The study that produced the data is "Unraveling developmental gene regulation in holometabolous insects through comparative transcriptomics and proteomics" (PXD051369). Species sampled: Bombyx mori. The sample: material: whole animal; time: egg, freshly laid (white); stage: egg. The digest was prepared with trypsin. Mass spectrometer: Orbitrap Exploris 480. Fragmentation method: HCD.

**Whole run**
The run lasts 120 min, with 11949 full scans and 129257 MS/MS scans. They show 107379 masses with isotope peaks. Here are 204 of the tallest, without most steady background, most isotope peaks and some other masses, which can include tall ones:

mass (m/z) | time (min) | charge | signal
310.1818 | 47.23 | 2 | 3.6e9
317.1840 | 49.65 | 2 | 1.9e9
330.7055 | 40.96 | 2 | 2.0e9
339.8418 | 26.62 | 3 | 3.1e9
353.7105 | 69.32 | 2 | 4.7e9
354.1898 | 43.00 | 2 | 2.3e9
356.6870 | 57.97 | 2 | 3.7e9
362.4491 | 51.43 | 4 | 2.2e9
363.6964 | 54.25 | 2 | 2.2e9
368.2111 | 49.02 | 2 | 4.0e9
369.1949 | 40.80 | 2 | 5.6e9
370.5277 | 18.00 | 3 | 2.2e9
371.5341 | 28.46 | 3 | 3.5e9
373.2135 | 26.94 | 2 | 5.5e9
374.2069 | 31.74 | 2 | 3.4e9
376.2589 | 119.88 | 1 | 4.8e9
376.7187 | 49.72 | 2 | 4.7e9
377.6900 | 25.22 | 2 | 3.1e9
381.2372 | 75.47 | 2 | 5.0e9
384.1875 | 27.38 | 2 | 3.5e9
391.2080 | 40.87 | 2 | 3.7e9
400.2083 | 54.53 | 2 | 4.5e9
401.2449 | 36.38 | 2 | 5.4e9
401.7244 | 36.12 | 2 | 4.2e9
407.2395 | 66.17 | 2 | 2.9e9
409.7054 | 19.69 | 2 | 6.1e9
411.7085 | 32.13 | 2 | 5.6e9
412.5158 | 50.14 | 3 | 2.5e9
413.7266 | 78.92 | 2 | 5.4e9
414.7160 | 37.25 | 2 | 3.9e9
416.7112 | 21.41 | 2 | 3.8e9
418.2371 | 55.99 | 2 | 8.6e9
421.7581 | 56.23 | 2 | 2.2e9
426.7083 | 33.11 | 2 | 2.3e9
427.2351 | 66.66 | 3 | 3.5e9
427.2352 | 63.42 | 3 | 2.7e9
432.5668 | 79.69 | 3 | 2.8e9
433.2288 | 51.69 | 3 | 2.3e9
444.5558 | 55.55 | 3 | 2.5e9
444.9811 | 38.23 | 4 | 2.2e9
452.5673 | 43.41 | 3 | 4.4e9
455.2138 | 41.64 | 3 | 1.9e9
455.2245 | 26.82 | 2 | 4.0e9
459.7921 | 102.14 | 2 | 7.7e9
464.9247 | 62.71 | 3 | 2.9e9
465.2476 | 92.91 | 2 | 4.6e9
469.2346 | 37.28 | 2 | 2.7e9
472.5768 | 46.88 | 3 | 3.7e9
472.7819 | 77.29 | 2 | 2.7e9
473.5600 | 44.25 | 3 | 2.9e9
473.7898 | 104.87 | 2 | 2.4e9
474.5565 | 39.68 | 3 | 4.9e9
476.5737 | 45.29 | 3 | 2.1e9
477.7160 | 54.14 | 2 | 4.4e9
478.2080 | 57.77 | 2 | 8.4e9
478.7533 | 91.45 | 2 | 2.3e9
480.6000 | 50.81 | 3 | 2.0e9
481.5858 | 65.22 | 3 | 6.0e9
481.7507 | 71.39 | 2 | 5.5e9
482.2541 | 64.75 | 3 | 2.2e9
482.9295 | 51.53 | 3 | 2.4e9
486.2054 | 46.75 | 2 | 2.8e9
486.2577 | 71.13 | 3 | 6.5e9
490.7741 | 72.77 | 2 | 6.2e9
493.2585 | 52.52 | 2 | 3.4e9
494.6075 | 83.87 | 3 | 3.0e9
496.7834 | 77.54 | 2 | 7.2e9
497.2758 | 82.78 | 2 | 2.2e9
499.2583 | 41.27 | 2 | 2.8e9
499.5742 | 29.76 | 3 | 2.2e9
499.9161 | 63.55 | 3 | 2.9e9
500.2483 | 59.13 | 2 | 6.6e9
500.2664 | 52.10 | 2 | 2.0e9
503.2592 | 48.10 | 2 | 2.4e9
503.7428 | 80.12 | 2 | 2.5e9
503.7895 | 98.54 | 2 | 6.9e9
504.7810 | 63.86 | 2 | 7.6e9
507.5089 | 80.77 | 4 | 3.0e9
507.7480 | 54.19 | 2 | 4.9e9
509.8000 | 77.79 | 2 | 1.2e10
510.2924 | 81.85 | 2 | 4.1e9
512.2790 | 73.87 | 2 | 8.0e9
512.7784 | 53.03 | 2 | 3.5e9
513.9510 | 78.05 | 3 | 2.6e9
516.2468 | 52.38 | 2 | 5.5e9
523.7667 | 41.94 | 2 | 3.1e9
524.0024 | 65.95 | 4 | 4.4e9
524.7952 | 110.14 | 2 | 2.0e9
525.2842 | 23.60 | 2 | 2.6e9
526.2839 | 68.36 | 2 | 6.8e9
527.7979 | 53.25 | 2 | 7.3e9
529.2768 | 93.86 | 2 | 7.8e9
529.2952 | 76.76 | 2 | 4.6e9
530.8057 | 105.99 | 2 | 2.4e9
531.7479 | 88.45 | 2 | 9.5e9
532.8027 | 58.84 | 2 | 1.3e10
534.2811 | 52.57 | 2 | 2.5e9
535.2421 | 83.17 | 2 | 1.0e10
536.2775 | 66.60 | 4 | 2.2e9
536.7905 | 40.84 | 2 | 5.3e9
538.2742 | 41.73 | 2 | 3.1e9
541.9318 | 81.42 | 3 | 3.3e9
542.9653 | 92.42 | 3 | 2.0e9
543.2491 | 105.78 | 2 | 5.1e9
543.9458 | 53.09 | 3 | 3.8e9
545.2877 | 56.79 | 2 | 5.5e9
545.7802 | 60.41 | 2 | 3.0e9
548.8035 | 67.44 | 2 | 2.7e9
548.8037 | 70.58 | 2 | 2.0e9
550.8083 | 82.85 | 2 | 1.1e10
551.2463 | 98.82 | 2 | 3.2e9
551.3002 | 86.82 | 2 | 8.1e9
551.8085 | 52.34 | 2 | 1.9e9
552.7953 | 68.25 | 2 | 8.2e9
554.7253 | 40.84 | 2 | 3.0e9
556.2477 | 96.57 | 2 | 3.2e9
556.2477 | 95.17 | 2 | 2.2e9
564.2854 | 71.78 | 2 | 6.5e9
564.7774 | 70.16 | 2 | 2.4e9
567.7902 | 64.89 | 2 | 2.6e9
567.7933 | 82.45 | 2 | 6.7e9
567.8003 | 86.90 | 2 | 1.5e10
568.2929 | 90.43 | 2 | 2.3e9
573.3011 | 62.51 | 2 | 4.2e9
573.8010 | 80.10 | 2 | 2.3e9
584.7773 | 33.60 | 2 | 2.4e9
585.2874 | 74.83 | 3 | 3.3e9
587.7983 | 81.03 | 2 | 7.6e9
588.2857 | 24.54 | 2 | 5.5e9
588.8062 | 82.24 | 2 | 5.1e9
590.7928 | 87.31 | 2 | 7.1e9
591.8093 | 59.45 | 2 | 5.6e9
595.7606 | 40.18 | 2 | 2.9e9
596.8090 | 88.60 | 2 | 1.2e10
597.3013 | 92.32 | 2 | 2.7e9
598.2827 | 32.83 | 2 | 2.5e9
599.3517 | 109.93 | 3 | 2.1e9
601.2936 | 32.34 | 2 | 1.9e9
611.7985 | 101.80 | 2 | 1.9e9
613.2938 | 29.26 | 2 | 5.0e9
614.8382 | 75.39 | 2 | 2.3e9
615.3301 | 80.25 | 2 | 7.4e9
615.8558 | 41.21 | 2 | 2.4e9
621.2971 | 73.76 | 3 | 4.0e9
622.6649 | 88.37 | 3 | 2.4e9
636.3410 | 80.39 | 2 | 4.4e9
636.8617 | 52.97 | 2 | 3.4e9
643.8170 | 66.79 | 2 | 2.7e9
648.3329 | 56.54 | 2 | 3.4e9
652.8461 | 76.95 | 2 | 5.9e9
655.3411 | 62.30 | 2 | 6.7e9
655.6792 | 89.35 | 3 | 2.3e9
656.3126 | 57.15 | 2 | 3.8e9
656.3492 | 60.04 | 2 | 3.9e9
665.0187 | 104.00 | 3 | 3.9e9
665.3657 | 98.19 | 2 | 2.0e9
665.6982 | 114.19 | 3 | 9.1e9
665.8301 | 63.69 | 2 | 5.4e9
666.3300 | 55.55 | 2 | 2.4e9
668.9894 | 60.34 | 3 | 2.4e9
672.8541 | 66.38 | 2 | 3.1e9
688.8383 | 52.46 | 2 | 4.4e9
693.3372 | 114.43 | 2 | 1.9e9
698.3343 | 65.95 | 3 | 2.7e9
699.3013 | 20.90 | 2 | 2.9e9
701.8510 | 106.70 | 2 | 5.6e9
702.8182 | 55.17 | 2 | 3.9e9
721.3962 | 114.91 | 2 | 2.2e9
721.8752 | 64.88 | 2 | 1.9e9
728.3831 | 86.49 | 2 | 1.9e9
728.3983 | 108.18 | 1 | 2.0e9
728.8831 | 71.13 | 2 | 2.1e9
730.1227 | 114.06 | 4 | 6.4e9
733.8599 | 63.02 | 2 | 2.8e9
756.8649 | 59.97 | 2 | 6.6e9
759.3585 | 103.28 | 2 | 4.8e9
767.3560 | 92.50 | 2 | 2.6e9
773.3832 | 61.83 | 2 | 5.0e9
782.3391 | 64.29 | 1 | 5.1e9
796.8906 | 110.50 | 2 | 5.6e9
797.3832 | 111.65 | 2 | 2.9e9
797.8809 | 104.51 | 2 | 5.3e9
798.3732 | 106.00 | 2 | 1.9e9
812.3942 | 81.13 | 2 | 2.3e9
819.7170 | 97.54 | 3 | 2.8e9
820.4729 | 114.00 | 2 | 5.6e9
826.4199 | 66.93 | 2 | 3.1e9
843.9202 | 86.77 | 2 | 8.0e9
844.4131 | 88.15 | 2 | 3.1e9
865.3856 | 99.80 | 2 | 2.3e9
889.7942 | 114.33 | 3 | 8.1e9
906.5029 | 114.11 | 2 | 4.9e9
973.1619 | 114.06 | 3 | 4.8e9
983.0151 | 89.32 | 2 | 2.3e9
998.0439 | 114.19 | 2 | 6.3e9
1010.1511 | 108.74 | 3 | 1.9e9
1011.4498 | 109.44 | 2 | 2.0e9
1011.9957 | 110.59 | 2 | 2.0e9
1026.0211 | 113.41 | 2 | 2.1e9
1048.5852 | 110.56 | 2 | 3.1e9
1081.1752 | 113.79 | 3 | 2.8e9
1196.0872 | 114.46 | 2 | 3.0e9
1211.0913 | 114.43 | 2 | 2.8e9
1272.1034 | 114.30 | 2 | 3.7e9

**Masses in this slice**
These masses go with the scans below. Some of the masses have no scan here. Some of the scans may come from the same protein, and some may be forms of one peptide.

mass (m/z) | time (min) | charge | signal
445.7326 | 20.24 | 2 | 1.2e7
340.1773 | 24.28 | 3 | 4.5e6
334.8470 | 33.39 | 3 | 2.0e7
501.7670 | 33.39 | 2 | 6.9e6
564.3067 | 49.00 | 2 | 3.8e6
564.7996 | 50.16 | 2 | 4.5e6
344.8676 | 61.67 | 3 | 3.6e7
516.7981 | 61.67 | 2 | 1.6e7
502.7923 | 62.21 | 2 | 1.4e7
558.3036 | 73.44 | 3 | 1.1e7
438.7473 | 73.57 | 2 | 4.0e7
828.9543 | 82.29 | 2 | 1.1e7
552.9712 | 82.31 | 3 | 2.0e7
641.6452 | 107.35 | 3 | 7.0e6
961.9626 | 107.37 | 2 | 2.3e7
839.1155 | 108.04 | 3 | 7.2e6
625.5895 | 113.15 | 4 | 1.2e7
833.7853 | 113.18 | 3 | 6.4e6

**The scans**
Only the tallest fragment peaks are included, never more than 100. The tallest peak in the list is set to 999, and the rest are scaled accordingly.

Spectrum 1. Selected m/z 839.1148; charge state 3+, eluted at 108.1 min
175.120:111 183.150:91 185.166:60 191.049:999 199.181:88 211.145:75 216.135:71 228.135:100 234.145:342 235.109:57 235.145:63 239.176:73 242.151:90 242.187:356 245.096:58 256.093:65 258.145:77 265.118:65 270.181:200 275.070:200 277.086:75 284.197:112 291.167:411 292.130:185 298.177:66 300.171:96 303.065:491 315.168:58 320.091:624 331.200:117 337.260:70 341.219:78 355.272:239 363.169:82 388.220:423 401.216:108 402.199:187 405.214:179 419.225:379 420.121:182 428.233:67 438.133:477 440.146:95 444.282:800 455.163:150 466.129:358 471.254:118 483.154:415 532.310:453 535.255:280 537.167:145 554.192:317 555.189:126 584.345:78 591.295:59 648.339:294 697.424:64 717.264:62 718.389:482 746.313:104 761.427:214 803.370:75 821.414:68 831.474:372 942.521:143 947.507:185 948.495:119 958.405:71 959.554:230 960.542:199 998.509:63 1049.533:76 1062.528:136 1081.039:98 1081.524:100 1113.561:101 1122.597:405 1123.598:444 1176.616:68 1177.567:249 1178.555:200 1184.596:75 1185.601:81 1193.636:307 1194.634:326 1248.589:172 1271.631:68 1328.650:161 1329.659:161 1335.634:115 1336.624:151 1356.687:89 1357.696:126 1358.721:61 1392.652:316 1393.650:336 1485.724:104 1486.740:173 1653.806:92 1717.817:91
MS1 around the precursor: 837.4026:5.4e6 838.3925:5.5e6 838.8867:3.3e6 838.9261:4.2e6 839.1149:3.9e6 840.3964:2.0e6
Candidate: LKIPM[Oxidation]QSIFEHEFDNLIPLSK (60%) / another sequence or form (40%)
From: Uncharacterized protein (101744109, A0A8R1WIC9), if the peptide is right
Ion assignments: 234.15 y2; 444.28 y4; 1081.04 y18 2+; 242.19 b2; 355.27 b3; 216.14 y2-H2O; 270.18 y5-H2O 2+; 648.34 y11-NH3 2+; 337.26 b3-H2O

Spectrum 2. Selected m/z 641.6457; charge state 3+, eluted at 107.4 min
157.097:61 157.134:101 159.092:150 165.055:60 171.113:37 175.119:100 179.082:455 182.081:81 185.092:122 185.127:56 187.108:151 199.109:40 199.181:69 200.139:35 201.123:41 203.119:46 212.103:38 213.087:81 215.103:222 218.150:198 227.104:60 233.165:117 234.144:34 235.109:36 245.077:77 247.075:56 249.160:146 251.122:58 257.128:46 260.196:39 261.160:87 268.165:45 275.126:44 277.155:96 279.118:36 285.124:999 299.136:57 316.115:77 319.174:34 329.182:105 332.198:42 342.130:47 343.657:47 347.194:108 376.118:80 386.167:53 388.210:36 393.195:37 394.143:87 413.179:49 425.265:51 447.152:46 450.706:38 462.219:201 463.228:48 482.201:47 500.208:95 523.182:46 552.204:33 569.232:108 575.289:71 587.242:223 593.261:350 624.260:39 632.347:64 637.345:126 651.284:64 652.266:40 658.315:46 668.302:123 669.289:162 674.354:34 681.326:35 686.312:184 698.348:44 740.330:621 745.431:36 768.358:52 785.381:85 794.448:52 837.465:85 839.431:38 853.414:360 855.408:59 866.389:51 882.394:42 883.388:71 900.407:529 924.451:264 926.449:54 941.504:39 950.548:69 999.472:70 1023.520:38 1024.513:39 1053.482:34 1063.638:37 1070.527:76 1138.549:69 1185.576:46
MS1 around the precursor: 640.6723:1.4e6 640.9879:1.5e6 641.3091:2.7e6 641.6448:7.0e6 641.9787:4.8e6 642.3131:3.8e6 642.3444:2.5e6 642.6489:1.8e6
Candidate: SPNSNSVVDVALFMDEAK (99%)
From: Uncharacterized protein (101744109, A0A8R1WIC9)
Ion assignments: 218.15 y2; 347.19 y3; 462.22 y4; 593.26 y5; 740.33 y6; 853.41 y7; 924.45 y8; 1023.52 y9; 1138.55 y10; 185.09 b2; 299.14 b3; 386.17 b4; 500.21 b5; 587.24 b6; 686.31 b7; 785.38 b8; 900.41 b9; 999.47 b10; 200.14 y2-H2O; 201.12 y2-NH3; 329.18 y3-H2O; 482.20 b5-H2O; 569.23 b6-H2O; 668.30 b7-H2O; 669.29 b7-NH3; 768.36 b8-NH3; 882.39 b9-H2O; 883.39 b9-NH3; 1053.48 b11-NH3; 157.10 a2; 658.32 a7; 157.13 internal-AL-CO; 171.11 internal-VA; 185.13 internal-AL; 187.11 internal-SV; 212.10 internal-PN; 215.10 internal-VD; 233.17 internal-LF-CO; 245.08 internal-DE; 247.08 internal-MD; 251.12 internal-FM-CO; 261.16 internal-LF; 279.12 internal-FM; 316.12 internal-DEA; 332.20 internal-ALF; 376.12 internal-MDE; 394.14 internal-FMD; 413.18 internal-PNSN; 447.15 internal-MDEA

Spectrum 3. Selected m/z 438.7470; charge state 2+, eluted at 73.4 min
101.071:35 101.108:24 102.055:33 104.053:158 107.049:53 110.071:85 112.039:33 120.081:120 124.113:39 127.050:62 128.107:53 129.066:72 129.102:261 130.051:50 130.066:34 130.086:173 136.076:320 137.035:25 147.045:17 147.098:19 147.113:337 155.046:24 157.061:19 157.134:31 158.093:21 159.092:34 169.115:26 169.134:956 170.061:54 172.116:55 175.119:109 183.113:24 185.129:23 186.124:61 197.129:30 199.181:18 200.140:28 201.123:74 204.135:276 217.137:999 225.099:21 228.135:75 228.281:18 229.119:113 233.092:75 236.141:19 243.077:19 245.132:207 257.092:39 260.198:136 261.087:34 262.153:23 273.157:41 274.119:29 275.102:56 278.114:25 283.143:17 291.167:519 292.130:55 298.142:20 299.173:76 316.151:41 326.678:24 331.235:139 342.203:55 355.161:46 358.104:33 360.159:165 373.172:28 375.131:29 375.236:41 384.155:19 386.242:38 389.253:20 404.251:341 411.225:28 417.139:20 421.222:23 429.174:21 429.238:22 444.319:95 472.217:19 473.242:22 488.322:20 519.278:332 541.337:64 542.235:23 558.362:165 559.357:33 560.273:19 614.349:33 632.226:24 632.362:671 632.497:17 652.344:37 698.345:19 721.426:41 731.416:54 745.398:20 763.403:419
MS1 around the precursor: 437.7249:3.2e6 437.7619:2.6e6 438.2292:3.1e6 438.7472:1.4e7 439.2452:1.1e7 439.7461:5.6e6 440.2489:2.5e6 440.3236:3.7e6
Candidate: IMIDLSGK (99%)
From: Uncharacterized protein (101744109, A0A8R1WIC9)
Ion assignments: 147.11 y1; 204.14 y2; 291.17 y3; 404.25 y4; 519.28 y5; 632.36 y6; 763.40 y7; 245.13 b2; 473.24 b4; 129.10 y1-H2O; 130.09 y1-NH3; 186.12 y2-H2O; 273.16 y3-H2O; 386.24 y4-H2O; 614.35 y6-H2O; 745.40 y7-H2O; 217.14 a2; 183.11 internal-LS-H2O; 201.12 internal-LS; 229.12 internal-ID; 298.14 internal-DLS-H2O; 316.15 internal-DLS; 342.20 internal-IDL; 360.16 internal-MID; 373.17 internal-DLSG; 429.24 internal-IDLS; 101.11 imm(K); 104.05 imm(M)

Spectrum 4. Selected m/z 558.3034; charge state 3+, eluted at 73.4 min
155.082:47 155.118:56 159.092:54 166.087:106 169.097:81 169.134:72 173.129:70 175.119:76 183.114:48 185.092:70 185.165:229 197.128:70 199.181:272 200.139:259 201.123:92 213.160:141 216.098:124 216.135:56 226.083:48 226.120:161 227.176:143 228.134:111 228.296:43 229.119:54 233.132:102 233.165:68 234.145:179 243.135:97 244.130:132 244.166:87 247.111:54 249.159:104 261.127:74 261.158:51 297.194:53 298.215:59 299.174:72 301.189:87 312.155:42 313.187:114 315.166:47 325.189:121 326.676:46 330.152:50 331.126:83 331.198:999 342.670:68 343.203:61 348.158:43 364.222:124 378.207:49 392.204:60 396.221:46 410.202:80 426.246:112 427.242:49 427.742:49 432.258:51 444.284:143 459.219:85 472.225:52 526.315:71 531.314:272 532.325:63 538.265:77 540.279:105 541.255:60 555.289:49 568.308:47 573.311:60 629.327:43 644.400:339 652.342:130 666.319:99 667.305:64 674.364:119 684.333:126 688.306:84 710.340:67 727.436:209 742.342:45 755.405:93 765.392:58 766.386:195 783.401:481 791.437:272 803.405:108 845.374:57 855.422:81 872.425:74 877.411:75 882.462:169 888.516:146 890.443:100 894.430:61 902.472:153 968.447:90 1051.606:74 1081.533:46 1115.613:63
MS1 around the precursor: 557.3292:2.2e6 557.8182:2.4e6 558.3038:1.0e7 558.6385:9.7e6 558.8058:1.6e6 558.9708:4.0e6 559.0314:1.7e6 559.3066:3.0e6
Candidate: TNDKVPGAVM[Oxidation]LSLPSK (99%)
From: Uncharacterized protein (101744109, A0A8R1WIC9)
Ion assignments: 234.15 y2; 331.20 y3; 444.28 y4; 531.31 y5; 644.40 y6; 791.44 y7; 396.22 y7 2+; 1115.61 y11; 216.10 b2; 331.13 b3; 459.22 b4; 783.40 b8; 392.20 b8 2+; 882.46 b9; 216.14 y2-H2O; 313.19 y3-H2O; 727.44 y7-CH4SO; 364.22 y7-CH4SO 2+; 540.28 b5-H2O; 765.39 b8-H2O; 755.41 a8; 226.12 internal-PGA; 228.13 internal-GAV; 325.19 internal-VPGA; 348.16 internal-M[Oxidation]LS; 472.23 internal-PGAVM[Oxidation]
Probable second peptide in the scan: VIVETFPPGR (2+), giving 175.12 y1; 213.16 b2; 426.25 y4; 674.36 y6; 803.41 y7; 902.47 y8

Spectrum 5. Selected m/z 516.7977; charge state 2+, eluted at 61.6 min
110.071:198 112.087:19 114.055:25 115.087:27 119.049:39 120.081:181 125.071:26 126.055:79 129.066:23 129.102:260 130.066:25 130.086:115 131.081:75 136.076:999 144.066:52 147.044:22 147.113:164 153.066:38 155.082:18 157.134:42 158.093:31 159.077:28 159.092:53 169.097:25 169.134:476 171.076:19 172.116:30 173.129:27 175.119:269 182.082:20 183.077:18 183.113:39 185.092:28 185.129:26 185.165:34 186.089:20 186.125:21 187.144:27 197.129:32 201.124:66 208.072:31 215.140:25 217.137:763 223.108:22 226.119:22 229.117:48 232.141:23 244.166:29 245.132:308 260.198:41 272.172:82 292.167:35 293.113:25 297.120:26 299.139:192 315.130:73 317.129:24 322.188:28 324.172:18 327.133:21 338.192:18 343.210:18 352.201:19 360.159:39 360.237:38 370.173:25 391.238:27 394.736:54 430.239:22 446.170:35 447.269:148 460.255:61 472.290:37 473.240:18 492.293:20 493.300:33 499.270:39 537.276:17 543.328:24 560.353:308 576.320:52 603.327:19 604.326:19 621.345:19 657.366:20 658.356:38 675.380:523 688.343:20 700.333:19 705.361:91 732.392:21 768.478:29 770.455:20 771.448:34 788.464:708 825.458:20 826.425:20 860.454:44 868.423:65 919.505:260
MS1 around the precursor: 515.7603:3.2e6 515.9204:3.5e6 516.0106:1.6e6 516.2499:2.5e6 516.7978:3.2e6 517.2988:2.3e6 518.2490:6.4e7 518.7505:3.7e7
Relative to scan 3, the neutral mass is about 156.10 Da heavier. Shared peaks include that scan's b2 and b4. Moved by the same mass: scan 3's y2 to 360.24 (y3 here), y3 to 447.27 (y4 here), y4 to 560.35 (y5 here), y5 to 675.38 (y6 here), y6 to 788.46 (y7 here).
Candidate: IMIDLSGKR (99%)
From: Uncharacterized protein (101744109, A0A8R1WIC9)
Ion assignments: 175.12 y1; 360.24 y3; 447.27 y4; 560.35 y5; 675.38 y6; 338.19 y6 2+; 788.46 y7; 394.74 y7 2+; 919.51 y8; 460.26 y8 2+; 245.13 b2; 473.24 b4; 158.09 y1-NH3; 343.21 y3-NH3; 430.24 y4-NH3; 543.33 y5-NH3; 657.37 y6-H2O; 658.36 y6-NH3; 770.46 y7-H2O; 217.14 a2; 173.13 internal-LS-CO; 183.11 internal-LS-H2O; 186.13 internal-GK; 201.12 internal-LS; 229.12 internal-ID; 360.16 internal-MID; 112.09 imm(R-NH3)

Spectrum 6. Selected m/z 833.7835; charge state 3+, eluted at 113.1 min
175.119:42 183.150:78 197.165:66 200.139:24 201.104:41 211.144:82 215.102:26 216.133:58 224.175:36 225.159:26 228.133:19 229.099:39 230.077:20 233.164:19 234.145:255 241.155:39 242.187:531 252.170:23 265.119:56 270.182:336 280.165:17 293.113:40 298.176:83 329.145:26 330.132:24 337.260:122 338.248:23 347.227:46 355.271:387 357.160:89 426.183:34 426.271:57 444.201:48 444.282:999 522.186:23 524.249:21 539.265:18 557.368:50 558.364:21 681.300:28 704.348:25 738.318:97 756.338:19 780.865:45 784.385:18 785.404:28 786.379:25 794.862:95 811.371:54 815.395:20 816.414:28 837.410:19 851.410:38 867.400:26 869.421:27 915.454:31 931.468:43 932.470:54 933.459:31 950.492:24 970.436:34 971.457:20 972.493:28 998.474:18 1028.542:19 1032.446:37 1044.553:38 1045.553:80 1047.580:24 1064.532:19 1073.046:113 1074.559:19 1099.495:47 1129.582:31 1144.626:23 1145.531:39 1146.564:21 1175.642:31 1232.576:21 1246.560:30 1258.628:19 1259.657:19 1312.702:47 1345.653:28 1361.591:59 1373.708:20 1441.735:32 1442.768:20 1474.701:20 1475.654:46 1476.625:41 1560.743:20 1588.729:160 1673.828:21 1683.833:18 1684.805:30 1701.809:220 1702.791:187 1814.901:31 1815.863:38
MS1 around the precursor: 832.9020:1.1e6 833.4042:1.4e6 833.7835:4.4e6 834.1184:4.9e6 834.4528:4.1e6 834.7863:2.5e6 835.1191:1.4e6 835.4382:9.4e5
Candidate: LKIPMQSIFEHEFDNLIPLSK (99%)
From: Uncharacterized protein (101744109, A0A8R1WIC9)
Ion assignments: 234.15 y2; 347.23 y3; 444.28 y4; 557.37 y5; 1175.64 y10; 1312.70 y11; 1441.74 y12; 1073.05 y18 2+; 1129.58 y19 2+; 242.19 b2; 355.27 b3; 915.45 b15 2+; 1028.54 b17 2+; 216.13 y2-H2O; 426.27 y4-H2O; 270.18 y5-H2O 2+; 1064.53 y18-NH3 2+; 224.18 b2-H2O; 225.16 b2-NH3; 337.26 b3-H2O; 338.25 b3-NH3; 183.15 internal-IP-CO; 200.14 internal-NL-CO; 201.10 internal-PM-CO; 211.14 internal-IP; 228.13 internal-NL; 229.10 internal-PM; 230.08 internal-DN; 280.17 internal-PLS-H2O; 298.18 internal-PLS; 357.16 internal-PMQ; 704.35 internal-PMQSIF

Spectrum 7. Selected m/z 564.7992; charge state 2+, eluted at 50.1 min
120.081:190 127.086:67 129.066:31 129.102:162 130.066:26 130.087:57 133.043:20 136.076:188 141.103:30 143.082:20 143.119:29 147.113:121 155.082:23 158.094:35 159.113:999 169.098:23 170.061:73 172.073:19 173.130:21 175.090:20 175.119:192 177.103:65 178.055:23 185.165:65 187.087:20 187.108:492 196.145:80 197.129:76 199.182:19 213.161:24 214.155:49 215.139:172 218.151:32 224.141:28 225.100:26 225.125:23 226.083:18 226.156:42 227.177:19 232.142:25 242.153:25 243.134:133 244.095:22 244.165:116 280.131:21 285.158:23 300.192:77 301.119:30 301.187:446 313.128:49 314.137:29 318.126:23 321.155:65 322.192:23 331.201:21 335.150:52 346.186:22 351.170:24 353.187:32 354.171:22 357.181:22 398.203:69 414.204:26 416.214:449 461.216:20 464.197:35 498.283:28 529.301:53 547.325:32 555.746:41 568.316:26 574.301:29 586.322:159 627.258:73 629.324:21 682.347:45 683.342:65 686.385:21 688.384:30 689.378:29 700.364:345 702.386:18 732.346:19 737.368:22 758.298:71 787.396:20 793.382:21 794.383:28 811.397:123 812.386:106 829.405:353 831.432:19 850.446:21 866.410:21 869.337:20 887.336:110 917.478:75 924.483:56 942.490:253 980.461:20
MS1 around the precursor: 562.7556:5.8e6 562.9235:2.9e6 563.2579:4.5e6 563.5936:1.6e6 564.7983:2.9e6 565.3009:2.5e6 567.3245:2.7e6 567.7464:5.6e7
Candidate: SVIENGIN[Deamidated]GPK (99%)
From: Uncharacterized protein (101744109, A0A8R1WIC9)
Ion assignments: 147.11 y1; 244.17 y2; 301.19 y3; 416.21 y4; 529.30 y5; 586.32 y6; 700.36 y7; 829.41 y8; 942.49 y9; 187.11 b2; 300.19 b3; 129.10 y1-H2O; 130.09 y1-NH3; 226.16 y2-H2O; 398.20 y4-H2O; 683.34 y7-NH3; 812.39 y8-NH3; 924.48 y9-H2O; 169.10 b2-H2O; 159.11 a2; 127.09 internal-GP-CO; 155.08 internal-GP; 172.07 internal-NG; 185.17 internal-VI-CO; 213.16 internal-VI; 215.14 internal-IE-CO; 225.13 internal-IE-H2O; 226.08 internal-EN-H2O; 243.13 internal-IE; 244.10 internal-EN; 285.16 internal-NGI

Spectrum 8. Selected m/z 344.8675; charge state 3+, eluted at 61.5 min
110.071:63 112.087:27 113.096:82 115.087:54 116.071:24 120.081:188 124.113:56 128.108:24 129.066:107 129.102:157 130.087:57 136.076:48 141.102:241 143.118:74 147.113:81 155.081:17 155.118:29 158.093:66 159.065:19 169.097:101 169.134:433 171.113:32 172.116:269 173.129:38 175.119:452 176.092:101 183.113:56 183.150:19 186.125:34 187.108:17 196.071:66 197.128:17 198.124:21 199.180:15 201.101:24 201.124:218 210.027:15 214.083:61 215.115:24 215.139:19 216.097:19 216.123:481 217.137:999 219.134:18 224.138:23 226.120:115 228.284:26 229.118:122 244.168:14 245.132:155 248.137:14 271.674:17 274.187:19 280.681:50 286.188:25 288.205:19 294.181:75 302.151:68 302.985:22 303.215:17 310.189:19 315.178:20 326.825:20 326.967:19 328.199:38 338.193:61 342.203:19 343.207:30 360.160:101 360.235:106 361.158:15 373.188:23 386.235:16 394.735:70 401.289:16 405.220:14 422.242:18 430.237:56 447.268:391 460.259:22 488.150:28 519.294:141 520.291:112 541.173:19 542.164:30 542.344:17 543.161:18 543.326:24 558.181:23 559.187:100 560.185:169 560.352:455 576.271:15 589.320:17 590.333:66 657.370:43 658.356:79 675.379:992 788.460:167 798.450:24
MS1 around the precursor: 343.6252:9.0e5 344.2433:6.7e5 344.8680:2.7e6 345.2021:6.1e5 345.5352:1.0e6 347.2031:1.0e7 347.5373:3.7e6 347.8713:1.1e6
The same neutral mass as scan 5, in a different charge state and at about the same time. Shared peaks include scan 5's y3, y4, y5, y6, y6 2+, y7, y7 2+ and y8 2+.
Candidate: IMIDLSGKR (99%)
From: Uncharacterized protein (101744109, A0A8R1WIC9)
Ion assignments: 175.12 y1; 303.22 y2; 360.24 y3; 447.27 y4; 224.14 y4 2+; 560.35 y5; 280.68 y5 2+; 675.38 y6; 338.19 y6 2+; 788.46 y7; 394.74 y7 2+; 460.26 y8 2+; 245.13 b2; 158.09 y1-NH3; 286.19 y2-NH3; 343.21 y3-NH3; 430.24 y4-NH3; 542.34 y5-H2O; 543.33 y5-NH3; 271.67 y5-H2O 2+; 657.37 y6-H2O; 658.36 y6-NH3; 217.14 a2; 173.13 internal-LS-CO; 183.11 internal-LS-H2O; 186.13 internal-GK; 201.12 internal-LS; 229.12 internal-ID; 342.20 internal-IDL; 360.16 internal-MID; 112.09 imm(R-NH3)

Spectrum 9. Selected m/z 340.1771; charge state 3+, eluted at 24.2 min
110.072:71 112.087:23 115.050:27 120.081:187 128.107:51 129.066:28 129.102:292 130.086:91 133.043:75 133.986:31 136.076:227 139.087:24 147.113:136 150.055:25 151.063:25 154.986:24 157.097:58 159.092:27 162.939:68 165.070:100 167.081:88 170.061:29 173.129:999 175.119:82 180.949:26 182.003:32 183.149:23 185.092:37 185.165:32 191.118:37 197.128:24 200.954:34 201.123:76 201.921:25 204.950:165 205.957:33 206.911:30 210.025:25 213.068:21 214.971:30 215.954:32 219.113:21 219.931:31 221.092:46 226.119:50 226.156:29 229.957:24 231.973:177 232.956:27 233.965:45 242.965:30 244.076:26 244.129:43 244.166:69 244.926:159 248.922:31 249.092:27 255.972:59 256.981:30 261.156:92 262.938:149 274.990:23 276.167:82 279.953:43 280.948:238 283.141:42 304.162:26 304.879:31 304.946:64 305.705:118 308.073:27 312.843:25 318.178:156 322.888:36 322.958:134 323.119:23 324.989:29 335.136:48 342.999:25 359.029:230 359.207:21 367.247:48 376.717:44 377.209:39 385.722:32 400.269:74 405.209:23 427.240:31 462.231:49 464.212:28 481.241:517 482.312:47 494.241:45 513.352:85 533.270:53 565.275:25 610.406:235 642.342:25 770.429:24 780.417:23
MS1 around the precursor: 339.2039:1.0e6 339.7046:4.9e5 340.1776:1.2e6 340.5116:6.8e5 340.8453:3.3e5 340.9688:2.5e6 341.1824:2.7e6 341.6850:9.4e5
Candidate: TM[Oxidation]C[Carbamidomethyl]PIRPK (90%)
From: Uncharacterized protein (101744109, A0A8R1WIC9)
Ion assignments: 147.11 y1; 244.17 y2; 400.27 y3; 513.35 y4; 610.41 y5; 305.71 y5 2+; 770.43 y6; 385.72 y6 2+; 249.09 b2; 129.10 y1-H2O; 130.09 y1-NH3; 226.16 y2-H2O; 377.21 y6-NH3 2+; 185.09 b2-CH4SO; 112.09 imm(R-NH3); 133.04 imm(C(cam))

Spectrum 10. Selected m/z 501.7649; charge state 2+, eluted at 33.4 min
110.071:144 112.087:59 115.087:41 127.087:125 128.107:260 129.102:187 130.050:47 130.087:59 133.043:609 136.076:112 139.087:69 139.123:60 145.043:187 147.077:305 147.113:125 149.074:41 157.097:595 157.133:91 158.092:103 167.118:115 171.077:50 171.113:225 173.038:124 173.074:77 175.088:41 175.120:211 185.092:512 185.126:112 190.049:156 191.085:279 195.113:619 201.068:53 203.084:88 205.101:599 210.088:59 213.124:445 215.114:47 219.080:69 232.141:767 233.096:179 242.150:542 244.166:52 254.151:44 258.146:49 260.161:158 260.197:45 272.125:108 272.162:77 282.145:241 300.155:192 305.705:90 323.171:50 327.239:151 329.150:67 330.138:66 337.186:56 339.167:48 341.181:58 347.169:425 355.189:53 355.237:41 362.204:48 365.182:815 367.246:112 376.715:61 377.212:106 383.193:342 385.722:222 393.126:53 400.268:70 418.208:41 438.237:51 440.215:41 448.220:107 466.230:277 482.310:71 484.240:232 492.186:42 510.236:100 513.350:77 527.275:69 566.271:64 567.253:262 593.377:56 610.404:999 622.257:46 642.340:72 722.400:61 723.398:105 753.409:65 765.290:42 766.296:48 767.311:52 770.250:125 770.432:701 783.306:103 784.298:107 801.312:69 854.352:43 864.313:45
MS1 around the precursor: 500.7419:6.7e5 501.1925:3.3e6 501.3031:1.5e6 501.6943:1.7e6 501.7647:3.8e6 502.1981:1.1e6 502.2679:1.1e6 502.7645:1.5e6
Against scan 9, this peptide measures about 15.99 Da lighter. The peaks in common include that scan's y1, y2, y3, y4, y5, y5 2+, y6 and y6 2+. Shifted by that mass: that scan's b2 to 233.10.
Candidate: TMC[Carbamidomethyl]PIRPK (99%)
From: Uncharacterized protein (101744109, A0A8R1WIC9)
Ion assignments: 147.11 y1; 244.17 y2; 400.27 y3; 513.35 y4; 610.40 y5; 305.71 y5 2+; 770.43 y6; 385.72 y6 2+; 233.10 b2; 393.13 b3; 129.10 y1-H2O; 130.09 y1-NH3; 593.38 y5-NH3; 753.41 y6-NH3; 377.21 y6-NH3 2+; 205.10 a2; 367.25 internal-PIR; 527.28 internal-C[Carbamidomethyl]PIR; 112.09 imm(R-NH3); 133.04 imm(C(cam))

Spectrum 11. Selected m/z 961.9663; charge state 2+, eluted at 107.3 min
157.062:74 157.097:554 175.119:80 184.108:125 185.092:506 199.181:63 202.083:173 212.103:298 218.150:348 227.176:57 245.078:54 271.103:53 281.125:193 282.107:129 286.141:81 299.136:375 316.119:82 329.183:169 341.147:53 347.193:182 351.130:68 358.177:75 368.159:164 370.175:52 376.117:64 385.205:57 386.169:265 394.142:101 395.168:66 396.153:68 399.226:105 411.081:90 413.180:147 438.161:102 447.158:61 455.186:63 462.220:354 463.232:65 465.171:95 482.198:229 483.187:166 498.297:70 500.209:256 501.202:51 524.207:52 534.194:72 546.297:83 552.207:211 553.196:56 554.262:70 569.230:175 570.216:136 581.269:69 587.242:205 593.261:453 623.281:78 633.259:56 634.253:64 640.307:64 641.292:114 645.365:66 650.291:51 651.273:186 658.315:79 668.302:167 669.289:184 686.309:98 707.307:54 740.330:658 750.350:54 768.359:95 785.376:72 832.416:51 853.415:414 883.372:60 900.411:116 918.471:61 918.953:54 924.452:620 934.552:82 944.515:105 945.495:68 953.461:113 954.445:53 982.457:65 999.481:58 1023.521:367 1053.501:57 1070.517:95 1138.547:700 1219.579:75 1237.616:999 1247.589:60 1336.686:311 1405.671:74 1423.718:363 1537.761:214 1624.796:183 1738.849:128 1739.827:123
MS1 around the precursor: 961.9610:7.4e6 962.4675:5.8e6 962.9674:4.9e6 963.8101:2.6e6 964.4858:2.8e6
Same neutral mass as scan 2, at another charge and at about the same time. Recurring here: that scan's y3, y4, y5, y6, y7, y8, y9 and y10.
Candidate: SPNSNSVVDVALFMDEAK (99%)
From: Uncharacterized protein (101744109, A0A8R1WIC9)
Ion assignments: 218.15 y2; 347.19 y3; 462.22 y4; 593.26 y5; 740.33 y6; 853.42 y7; 924.45 y8; 1023.52 y9; 1138.55 y10; 1237.62 y11; 1336.69 y12; 1423.72 y13; 1537.76 y14; 1624.80 y15; 1738.85 y16; 185.09 b2; 299.14 b3; 386.17 b4; 500.21 b5; 587.24 b6; 686.31 b7; 785.38 b8; 900.41 b9; 999.48 b10; 1070.52 b11; 329.18 y3-H2O; 281.13 b3-H2O; 282.11 b3-NH3; 368.16 b4-H2O; 482.20 b5-H2O; 483.19 b5-NH3; 569.23 b6-H2O; 570.22 b6-NH3; 668.30 b7-H2O; 669.29 b7-NH3; 768.36 b8-NH3; 982.46 b10-NH3; 157.10 a2; 658.32 a7; 184.11 internal-PN-CO; 202.08 internal-NS; 212.10 internal-PN; 245.08 internal-DE; 286.14 internal-DVA; 376.12 internal-MDE; 394.14 internal-FMD; 399.23 internal-DVAL; 413.18 internal-PNSN; 447.16 internal-MDEA

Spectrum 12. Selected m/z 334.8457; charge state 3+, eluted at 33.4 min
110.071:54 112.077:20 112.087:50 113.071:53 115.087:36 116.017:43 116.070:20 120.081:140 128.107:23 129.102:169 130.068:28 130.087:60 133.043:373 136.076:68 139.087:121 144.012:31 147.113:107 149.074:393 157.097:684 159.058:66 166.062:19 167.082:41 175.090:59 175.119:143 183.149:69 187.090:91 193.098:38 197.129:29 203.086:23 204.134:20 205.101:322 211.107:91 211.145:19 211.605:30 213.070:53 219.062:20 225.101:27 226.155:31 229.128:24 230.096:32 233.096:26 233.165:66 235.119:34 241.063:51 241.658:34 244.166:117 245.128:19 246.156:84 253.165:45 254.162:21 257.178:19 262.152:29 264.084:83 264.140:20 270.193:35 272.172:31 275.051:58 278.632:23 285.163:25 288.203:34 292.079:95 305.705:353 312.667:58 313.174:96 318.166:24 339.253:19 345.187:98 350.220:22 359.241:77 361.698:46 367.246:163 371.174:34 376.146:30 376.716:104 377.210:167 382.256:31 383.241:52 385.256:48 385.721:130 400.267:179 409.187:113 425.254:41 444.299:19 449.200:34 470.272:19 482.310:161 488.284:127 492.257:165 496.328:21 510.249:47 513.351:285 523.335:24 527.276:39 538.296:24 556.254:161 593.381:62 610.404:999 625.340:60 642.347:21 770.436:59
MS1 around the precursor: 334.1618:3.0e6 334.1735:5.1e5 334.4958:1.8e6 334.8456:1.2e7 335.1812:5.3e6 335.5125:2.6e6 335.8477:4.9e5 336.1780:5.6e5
The same neutral mass as scan 10, in a different charge state and at about the same time. Recurring here: that scan's y1, y2, y3, y4, y5, y5 2+, y6 and y6 2+.
Candidate: TMC[Carbamidomethyl]PIRPK (99%)
From: Uncharacterized protein (101744109, A0A8R1WIC9)
Ion assignments: 147.11 y1; 244.17 y2; 400.27 y3; 513.35 y4; 257.18 y4 2+; 610.40 y5; 305.71 y5 2+; 770.44 y6; 385.72 y6 2+; 233.10 b2; 129.10 y1-H2O; 130.09 y1-NH3; 226.16 y2-H2O; 382.26 y3-H2O; 383.24 y3-NH3; 496.33 y4-NH3; 593.38 y5-NH3; 377.21 y6-NH3 2+; 205.10 a2; 367.25 internal-PIR; 371.17 internal-C[Carbamidomethyl]PI; 527.28 internal-C[Carbamidomethyl]PIR; 112.09 imm(R-NH3); 133.04 imm(C(cam))

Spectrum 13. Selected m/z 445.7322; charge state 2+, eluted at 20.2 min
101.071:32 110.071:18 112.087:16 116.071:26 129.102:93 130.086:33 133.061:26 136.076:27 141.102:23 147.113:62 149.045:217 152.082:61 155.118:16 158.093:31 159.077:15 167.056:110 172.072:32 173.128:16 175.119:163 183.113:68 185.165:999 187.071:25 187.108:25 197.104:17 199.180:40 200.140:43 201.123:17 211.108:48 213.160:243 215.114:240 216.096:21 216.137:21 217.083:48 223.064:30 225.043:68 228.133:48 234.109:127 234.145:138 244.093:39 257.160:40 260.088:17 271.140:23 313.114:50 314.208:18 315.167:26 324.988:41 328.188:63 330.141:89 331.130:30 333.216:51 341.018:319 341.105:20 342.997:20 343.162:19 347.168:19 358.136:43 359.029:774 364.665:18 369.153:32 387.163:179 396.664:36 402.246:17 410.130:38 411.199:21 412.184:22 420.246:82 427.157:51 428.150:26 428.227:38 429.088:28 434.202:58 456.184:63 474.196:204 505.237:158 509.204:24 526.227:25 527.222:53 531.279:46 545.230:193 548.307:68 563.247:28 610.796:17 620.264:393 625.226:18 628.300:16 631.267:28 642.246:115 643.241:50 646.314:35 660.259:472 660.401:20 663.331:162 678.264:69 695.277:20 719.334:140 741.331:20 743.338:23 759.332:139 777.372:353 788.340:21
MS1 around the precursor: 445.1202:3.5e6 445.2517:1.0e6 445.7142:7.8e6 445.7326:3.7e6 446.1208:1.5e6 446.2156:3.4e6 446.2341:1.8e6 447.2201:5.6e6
Candidate: INDQSVSK (90%)
From: Uncharacterized protein (101744109, A0A8R1WIC9)
Ion assignments: 147.11 y1; 234.15 y2; 333.22 y3; 420.25 y4; 548.31 y5; 663.33 y6; 777.37 y7; 228.13 b2; 343.16 b3; 129.10 y1-H2O; 130.09 y1-NH3; 216.14 y2-H2O; 531.28 y5-NH3; 646.31 y6-NH3; 211.11 b2-NH3; 200.14 a2; 315.17 a3; 101.07 imm(Q)

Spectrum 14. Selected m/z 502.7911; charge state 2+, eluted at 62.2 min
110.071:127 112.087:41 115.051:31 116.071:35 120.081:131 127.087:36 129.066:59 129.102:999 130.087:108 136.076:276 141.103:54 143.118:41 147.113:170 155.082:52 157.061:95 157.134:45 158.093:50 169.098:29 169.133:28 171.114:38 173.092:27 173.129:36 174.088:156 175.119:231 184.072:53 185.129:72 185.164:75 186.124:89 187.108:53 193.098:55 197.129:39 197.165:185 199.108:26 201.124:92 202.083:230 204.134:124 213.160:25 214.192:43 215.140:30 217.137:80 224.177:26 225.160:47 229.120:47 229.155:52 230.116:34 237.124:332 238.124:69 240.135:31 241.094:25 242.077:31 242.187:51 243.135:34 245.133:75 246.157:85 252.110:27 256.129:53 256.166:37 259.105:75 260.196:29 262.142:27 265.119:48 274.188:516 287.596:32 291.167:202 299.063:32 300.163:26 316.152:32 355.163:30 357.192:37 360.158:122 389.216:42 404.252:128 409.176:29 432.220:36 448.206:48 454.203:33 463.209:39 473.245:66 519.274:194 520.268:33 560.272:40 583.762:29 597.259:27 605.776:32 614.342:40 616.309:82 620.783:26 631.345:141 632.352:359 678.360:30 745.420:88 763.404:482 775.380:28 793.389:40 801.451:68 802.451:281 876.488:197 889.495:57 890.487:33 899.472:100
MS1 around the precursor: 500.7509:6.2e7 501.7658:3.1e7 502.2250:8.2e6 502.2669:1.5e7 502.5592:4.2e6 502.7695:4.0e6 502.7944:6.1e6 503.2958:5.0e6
Compared with scan 3, this peptide measures about 128.09 Da heavier. Shared peaks include that scan's y1, y2, y3, y4, y5 and y7.
Candidate: KIMIDLSGK (90%)
From: Uncharacterized protein (101744109, A0A8R1WIC9)
Ion assignments: 147.11 y1; 204.13 y2; 291.17 y3; 404.25 y4; 519.27 y5; 763.40 y7; 876.49 y8; 242.19 b2; 801.45 b7; 129.10 y1-H2O; 130.09 y1-NH3; 186.12 y2-H2O; 187.11 y2-NH3; 224.18 b2-H2O; 225.16 b2-NH3; 214.19 a2; 316.15 internal-DLS; 360.16 internal-MID; 473.25 internal-IMID

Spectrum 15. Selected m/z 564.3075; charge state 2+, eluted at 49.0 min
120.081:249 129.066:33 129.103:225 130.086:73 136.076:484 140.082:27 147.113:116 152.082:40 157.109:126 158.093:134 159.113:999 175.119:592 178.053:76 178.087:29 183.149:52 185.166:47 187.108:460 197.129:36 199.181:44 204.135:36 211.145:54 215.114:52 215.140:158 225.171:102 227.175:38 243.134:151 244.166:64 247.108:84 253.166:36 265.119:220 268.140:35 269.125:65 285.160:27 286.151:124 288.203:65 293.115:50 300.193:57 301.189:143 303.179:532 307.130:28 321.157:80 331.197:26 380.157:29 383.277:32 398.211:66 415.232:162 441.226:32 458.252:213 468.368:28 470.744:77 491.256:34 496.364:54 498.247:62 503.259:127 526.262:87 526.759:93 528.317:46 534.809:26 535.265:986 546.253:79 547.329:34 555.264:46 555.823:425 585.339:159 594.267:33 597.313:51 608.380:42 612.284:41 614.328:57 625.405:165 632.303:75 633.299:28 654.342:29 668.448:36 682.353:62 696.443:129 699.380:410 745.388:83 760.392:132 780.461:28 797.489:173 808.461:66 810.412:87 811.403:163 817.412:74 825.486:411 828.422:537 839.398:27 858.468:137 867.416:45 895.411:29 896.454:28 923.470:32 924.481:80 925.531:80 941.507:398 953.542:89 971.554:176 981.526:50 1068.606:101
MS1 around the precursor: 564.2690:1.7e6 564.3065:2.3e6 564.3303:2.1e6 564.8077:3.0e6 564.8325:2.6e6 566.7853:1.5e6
Relative to scan 7, the neutral mass is about 0.98 Da lighter. Recurring here: scan 7's b2, b3, y1, y2 and y3. Moved by the same mass: that scan's y4 to 415.23, y5 to 528.32, y6 to 585.34, y7 to 699.38, y8 to 828.42.
Candidate: SVIENGINGPK (99%)
From: Uncharacterized protein (101744109, A0A8R1WIC9)
Ion assignments: 147.11 y1; 244.17 y2; 301.19 y3; 415.23 y4; 528.32 y5; 585.34 y6; 699.38 y7; 828.42 y8; 941.51 y9; 187.11 b2; 300.19 b3; 129.10 y1-H2O; 130.09 y1-NH3; 682.35 y7-NH3; 811.40 y8-NH3; 924.48 y9-NH3; 867.42 b9-NH3; 159.11 a2; 269.13 internal-NGP
Probable second peptide in the scan: RLLIEAEQR (2+), giving 175.12 y1; 303.18 y2; 383.28 b3; 496.36 b4; 503.26 y4; 625.41 b5; 632.30 y5; 696.44 b6; 745.39 y6; 825.49 b7; 858.47 y7; 953.54 b8; 971.55 y8

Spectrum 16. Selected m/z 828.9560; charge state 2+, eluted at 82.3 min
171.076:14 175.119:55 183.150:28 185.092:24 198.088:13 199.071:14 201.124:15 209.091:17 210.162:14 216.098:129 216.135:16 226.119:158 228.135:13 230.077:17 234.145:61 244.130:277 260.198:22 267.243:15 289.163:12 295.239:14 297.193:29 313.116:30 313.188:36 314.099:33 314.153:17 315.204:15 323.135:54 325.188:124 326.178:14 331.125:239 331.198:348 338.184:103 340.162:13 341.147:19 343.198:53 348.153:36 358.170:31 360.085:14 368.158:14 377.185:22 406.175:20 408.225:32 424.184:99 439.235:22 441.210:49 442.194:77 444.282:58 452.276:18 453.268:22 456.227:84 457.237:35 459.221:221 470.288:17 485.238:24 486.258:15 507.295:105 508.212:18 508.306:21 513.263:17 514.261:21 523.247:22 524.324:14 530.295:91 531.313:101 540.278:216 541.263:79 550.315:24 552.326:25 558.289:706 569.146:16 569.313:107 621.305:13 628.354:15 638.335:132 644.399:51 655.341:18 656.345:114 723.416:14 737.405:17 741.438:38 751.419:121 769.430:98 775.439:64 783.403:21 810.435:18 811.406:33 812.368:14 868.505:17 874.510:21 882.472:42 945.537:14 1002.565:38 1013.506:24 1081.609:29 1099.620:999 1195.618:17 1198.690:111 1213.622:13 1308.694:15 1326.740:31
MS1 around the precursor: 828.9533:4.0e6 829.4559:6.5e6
Against scan 4, this peptide measures about 15.99 Da lighter. Shared peaks include scan 4's b4, b8, b9, y2, y3, y4, y5 and y6. Moved by the same mass: scan 4's y7 to 775.44, y11 to 1099.62.
Candidate: TNDKVPGAVMLSLPSK (99%)
From: Uncharacterized protein (101744109, A0A8R1WIC9)
Ion assignments: 234.15 y2; 331.20 y3; 444.28 y4; 531.31 y5; 644.40 y6; 775.44 y7; 874.51 y8; 945.54 y9; 1002.57 y10; 1099.62 y11; 550.32 y11 2+; 1198.69 y12; 216.10 b2; 331.13 b3; 459.22 b4; 558.29 b5; 655.34 b6; 783.40 b8; 882.47 b9; 1013.51 b10; 1213.62 b12; 216.14 y2-H2O; 313.19 y3-H2O; 1081.61 y11-H2O; 769.43 y15-H2O 2+; 198.09 b2-H2O; 199.07 b2-NH3; 313.12 b3-H2O; 314.10 b3-NH3; 441.21 b4-H2O; 442.19 b4-NH3; 540.28 b5-H2O; 541.26 b5-NH3; 1195.62 b12-H2O; 1308.69 b13-H2O; 530.30 a5; 185.09 internal-PS; 201.12 internal-LS; 226.12 internal-PGA; 228.14 internal-GAV; 230.08 internal-ND; 244.13 internal-DK; 325.19 internal-VPGA; 343.20 internal-DKV; 358.17 internal-NDK; 456.23 internal-PGAVM; 457.24 internal-NDKV; 569.31 internal-PGAVML

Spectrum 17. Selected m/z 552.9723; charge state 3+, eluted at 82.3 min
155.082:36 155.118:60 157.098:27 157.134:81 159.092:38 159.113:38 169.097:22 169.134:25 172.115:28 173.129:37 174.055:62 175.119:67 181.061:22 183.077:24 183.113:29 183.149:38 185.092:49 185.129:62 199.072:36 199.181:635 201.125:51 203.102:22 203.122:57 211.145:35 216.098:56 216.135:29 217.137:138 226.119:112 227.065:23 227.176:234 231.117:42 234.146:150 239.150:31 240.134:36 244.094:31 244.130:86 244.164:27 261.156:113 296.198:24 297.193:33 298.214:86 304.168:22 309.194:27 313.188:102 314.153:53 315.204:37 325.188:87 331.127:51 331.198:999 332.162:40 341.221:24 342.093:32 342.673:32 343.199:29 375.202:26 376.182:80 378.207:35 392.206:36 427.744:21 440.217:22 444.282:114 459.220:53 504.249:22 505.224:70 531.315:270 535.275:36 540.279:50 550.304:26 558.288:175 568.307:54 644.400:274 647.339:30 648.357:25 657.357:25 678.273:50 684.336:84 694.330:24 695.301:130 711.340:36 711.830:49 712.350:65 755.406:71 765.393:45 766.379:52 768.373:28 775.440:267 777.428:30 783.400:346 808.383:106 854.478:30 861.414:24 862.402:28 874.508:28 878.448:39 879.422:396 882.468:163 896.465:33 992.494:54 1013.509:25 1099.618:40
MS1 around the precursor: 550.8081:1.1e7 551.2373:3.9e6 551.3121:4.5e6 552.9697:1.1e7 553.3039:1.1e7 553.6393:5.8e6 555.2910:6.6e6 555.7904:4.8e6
The same neutral mass as scan 16, in a different charge state and at about the same time. The peaks in common include scan 16's y2, y3, y4, y5, y6, y7, y8 and y11.
Candidate: TNDKVPGAVMLSLPSK (99%)
From: Uncharacterized protein (101744109, A0A8R1WIC9)
Ion assignments: 234.15 y2; 331.20 y3; 444.28 y4; 531.32 y5; 644.40 y6; 775.44 y7; 874.51 y8; 1099.62 y11; 216.10 b2; 331.13 b3; 459.22 b4; 558.29 b5; 783.40 b8; 392.21 b8 2+; 882.47 b9; 1013.51 b10; 216.14 y2-H2O; 313.19 y3-H2O; 157.10 y3-H2O 2+; 199.07 b2-NH3; 540.28 b5-H2O; 765.39 b8-H2O; 766.38 b8-NH3; 755.41 a8; 854.48 a9; 155.08 internal-PG; 173.13 internal-LS-CO; 183.11 internal-LS-H2O; 183.15 internal-LP-CO; 185.09 internal-PS; 201.13 internal-LS; 203.12 internal-VM-CO; 211.15 internal-LP; 226.12 internal-PGA; 231.12 internal-VM; 244.13 internal-DK; 314.15 internal-MLS-H2O; 325.19 internal-VPGA; 332.16 internal-MLS; 343.20 internal-DKV

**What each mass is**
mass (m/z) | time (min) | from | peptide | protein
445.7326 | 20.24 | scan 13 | INDQSVSK | Uncharacterized protein (A0A8R1WIC9)
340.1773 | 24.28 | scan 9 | TM[Oxidation]C[Carbamidomethyl]PIRPK | Uncharacterized protein (A0A8R1WIC9)
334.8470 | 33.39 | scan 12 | TMC[Carbamidomethyl]PIRPK | Uncharacterized protein (A0A8R1WIC9)
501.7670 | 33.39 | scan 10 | TMC[Carbamidomethyl]PIRPK | Uncharacterized protein (A0A8R1WIC9)
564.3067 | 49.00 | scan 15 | SVIENGINGPK | Uncharacterized protein (A0A8R1WIC9)
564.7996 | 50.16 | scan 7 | SVIENGIN[Deamidated]GPK | Uncharacterized protein (A0A8R1WIC9)
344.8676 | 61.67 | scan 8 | IMIDLSGKR | Uncharacterized protein (A0A8R1WIC9)
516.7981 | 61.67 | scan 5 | IMIDLSGKR | Uncharacterized protein (A0A8R1WIC9)
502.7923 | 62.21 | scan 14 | KIMIDLSGK | Uncharacterized protein (A0A8R1WIC9)
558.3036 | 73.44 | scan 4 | TNDKVPGAVM[Oxidation]LSLPSK | Uncharacterized protein (A0A8R1WIC9)
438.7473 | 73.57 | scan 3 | IMIDLSGK | Uncharacterized protein (A0A8R1WIC9)
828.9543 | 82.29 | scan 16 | TNDKVPGAVMLSLPSK | Uncharacterized protein (A0A8R1WIC9)
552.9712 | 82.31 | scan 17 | TNDKVPGAVMLSLPSK | Uncharacterized protein (A0A8R1WIC9)
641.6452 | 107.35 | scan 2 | SPNSNSVVDVALFMDEAK | Uncharacterized protein (A0A8R1WIC9)
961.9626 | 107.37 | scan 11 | SPNSNSVVDVALFMDEAK | Uncharacterized protein (A0A8R1WIC9)
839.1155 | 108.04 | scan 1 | LKIPM[Oxidation]QSIFEHEFDNLIPLSK (uncertain) | Uncharacterized protein (A0A8R1WIC9), if the peptide is right
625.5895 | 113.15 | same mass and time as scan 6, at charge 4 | LKIPMQSIFEHEFDNLIPLSK | Uncharacterized protein (A0A8R1WIC9)
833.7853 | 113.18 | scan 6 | LKIPMQSIFEHEFDNLIPLSK | Uncharacterized protein (A0A8R1WIC9)

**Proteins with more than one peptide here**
- Scans 2, 3, 4, 5, 6, 7, 8, 9, 10, 11, 12, 13, 14, 15, 16 and 17: 9 peptides of Uncharacterized protein (101744109, A0A8R1WIC9). These scans cover residues 35-71, 73-90 and 121-157 of its 544 residues. Scan 1 may belong here too.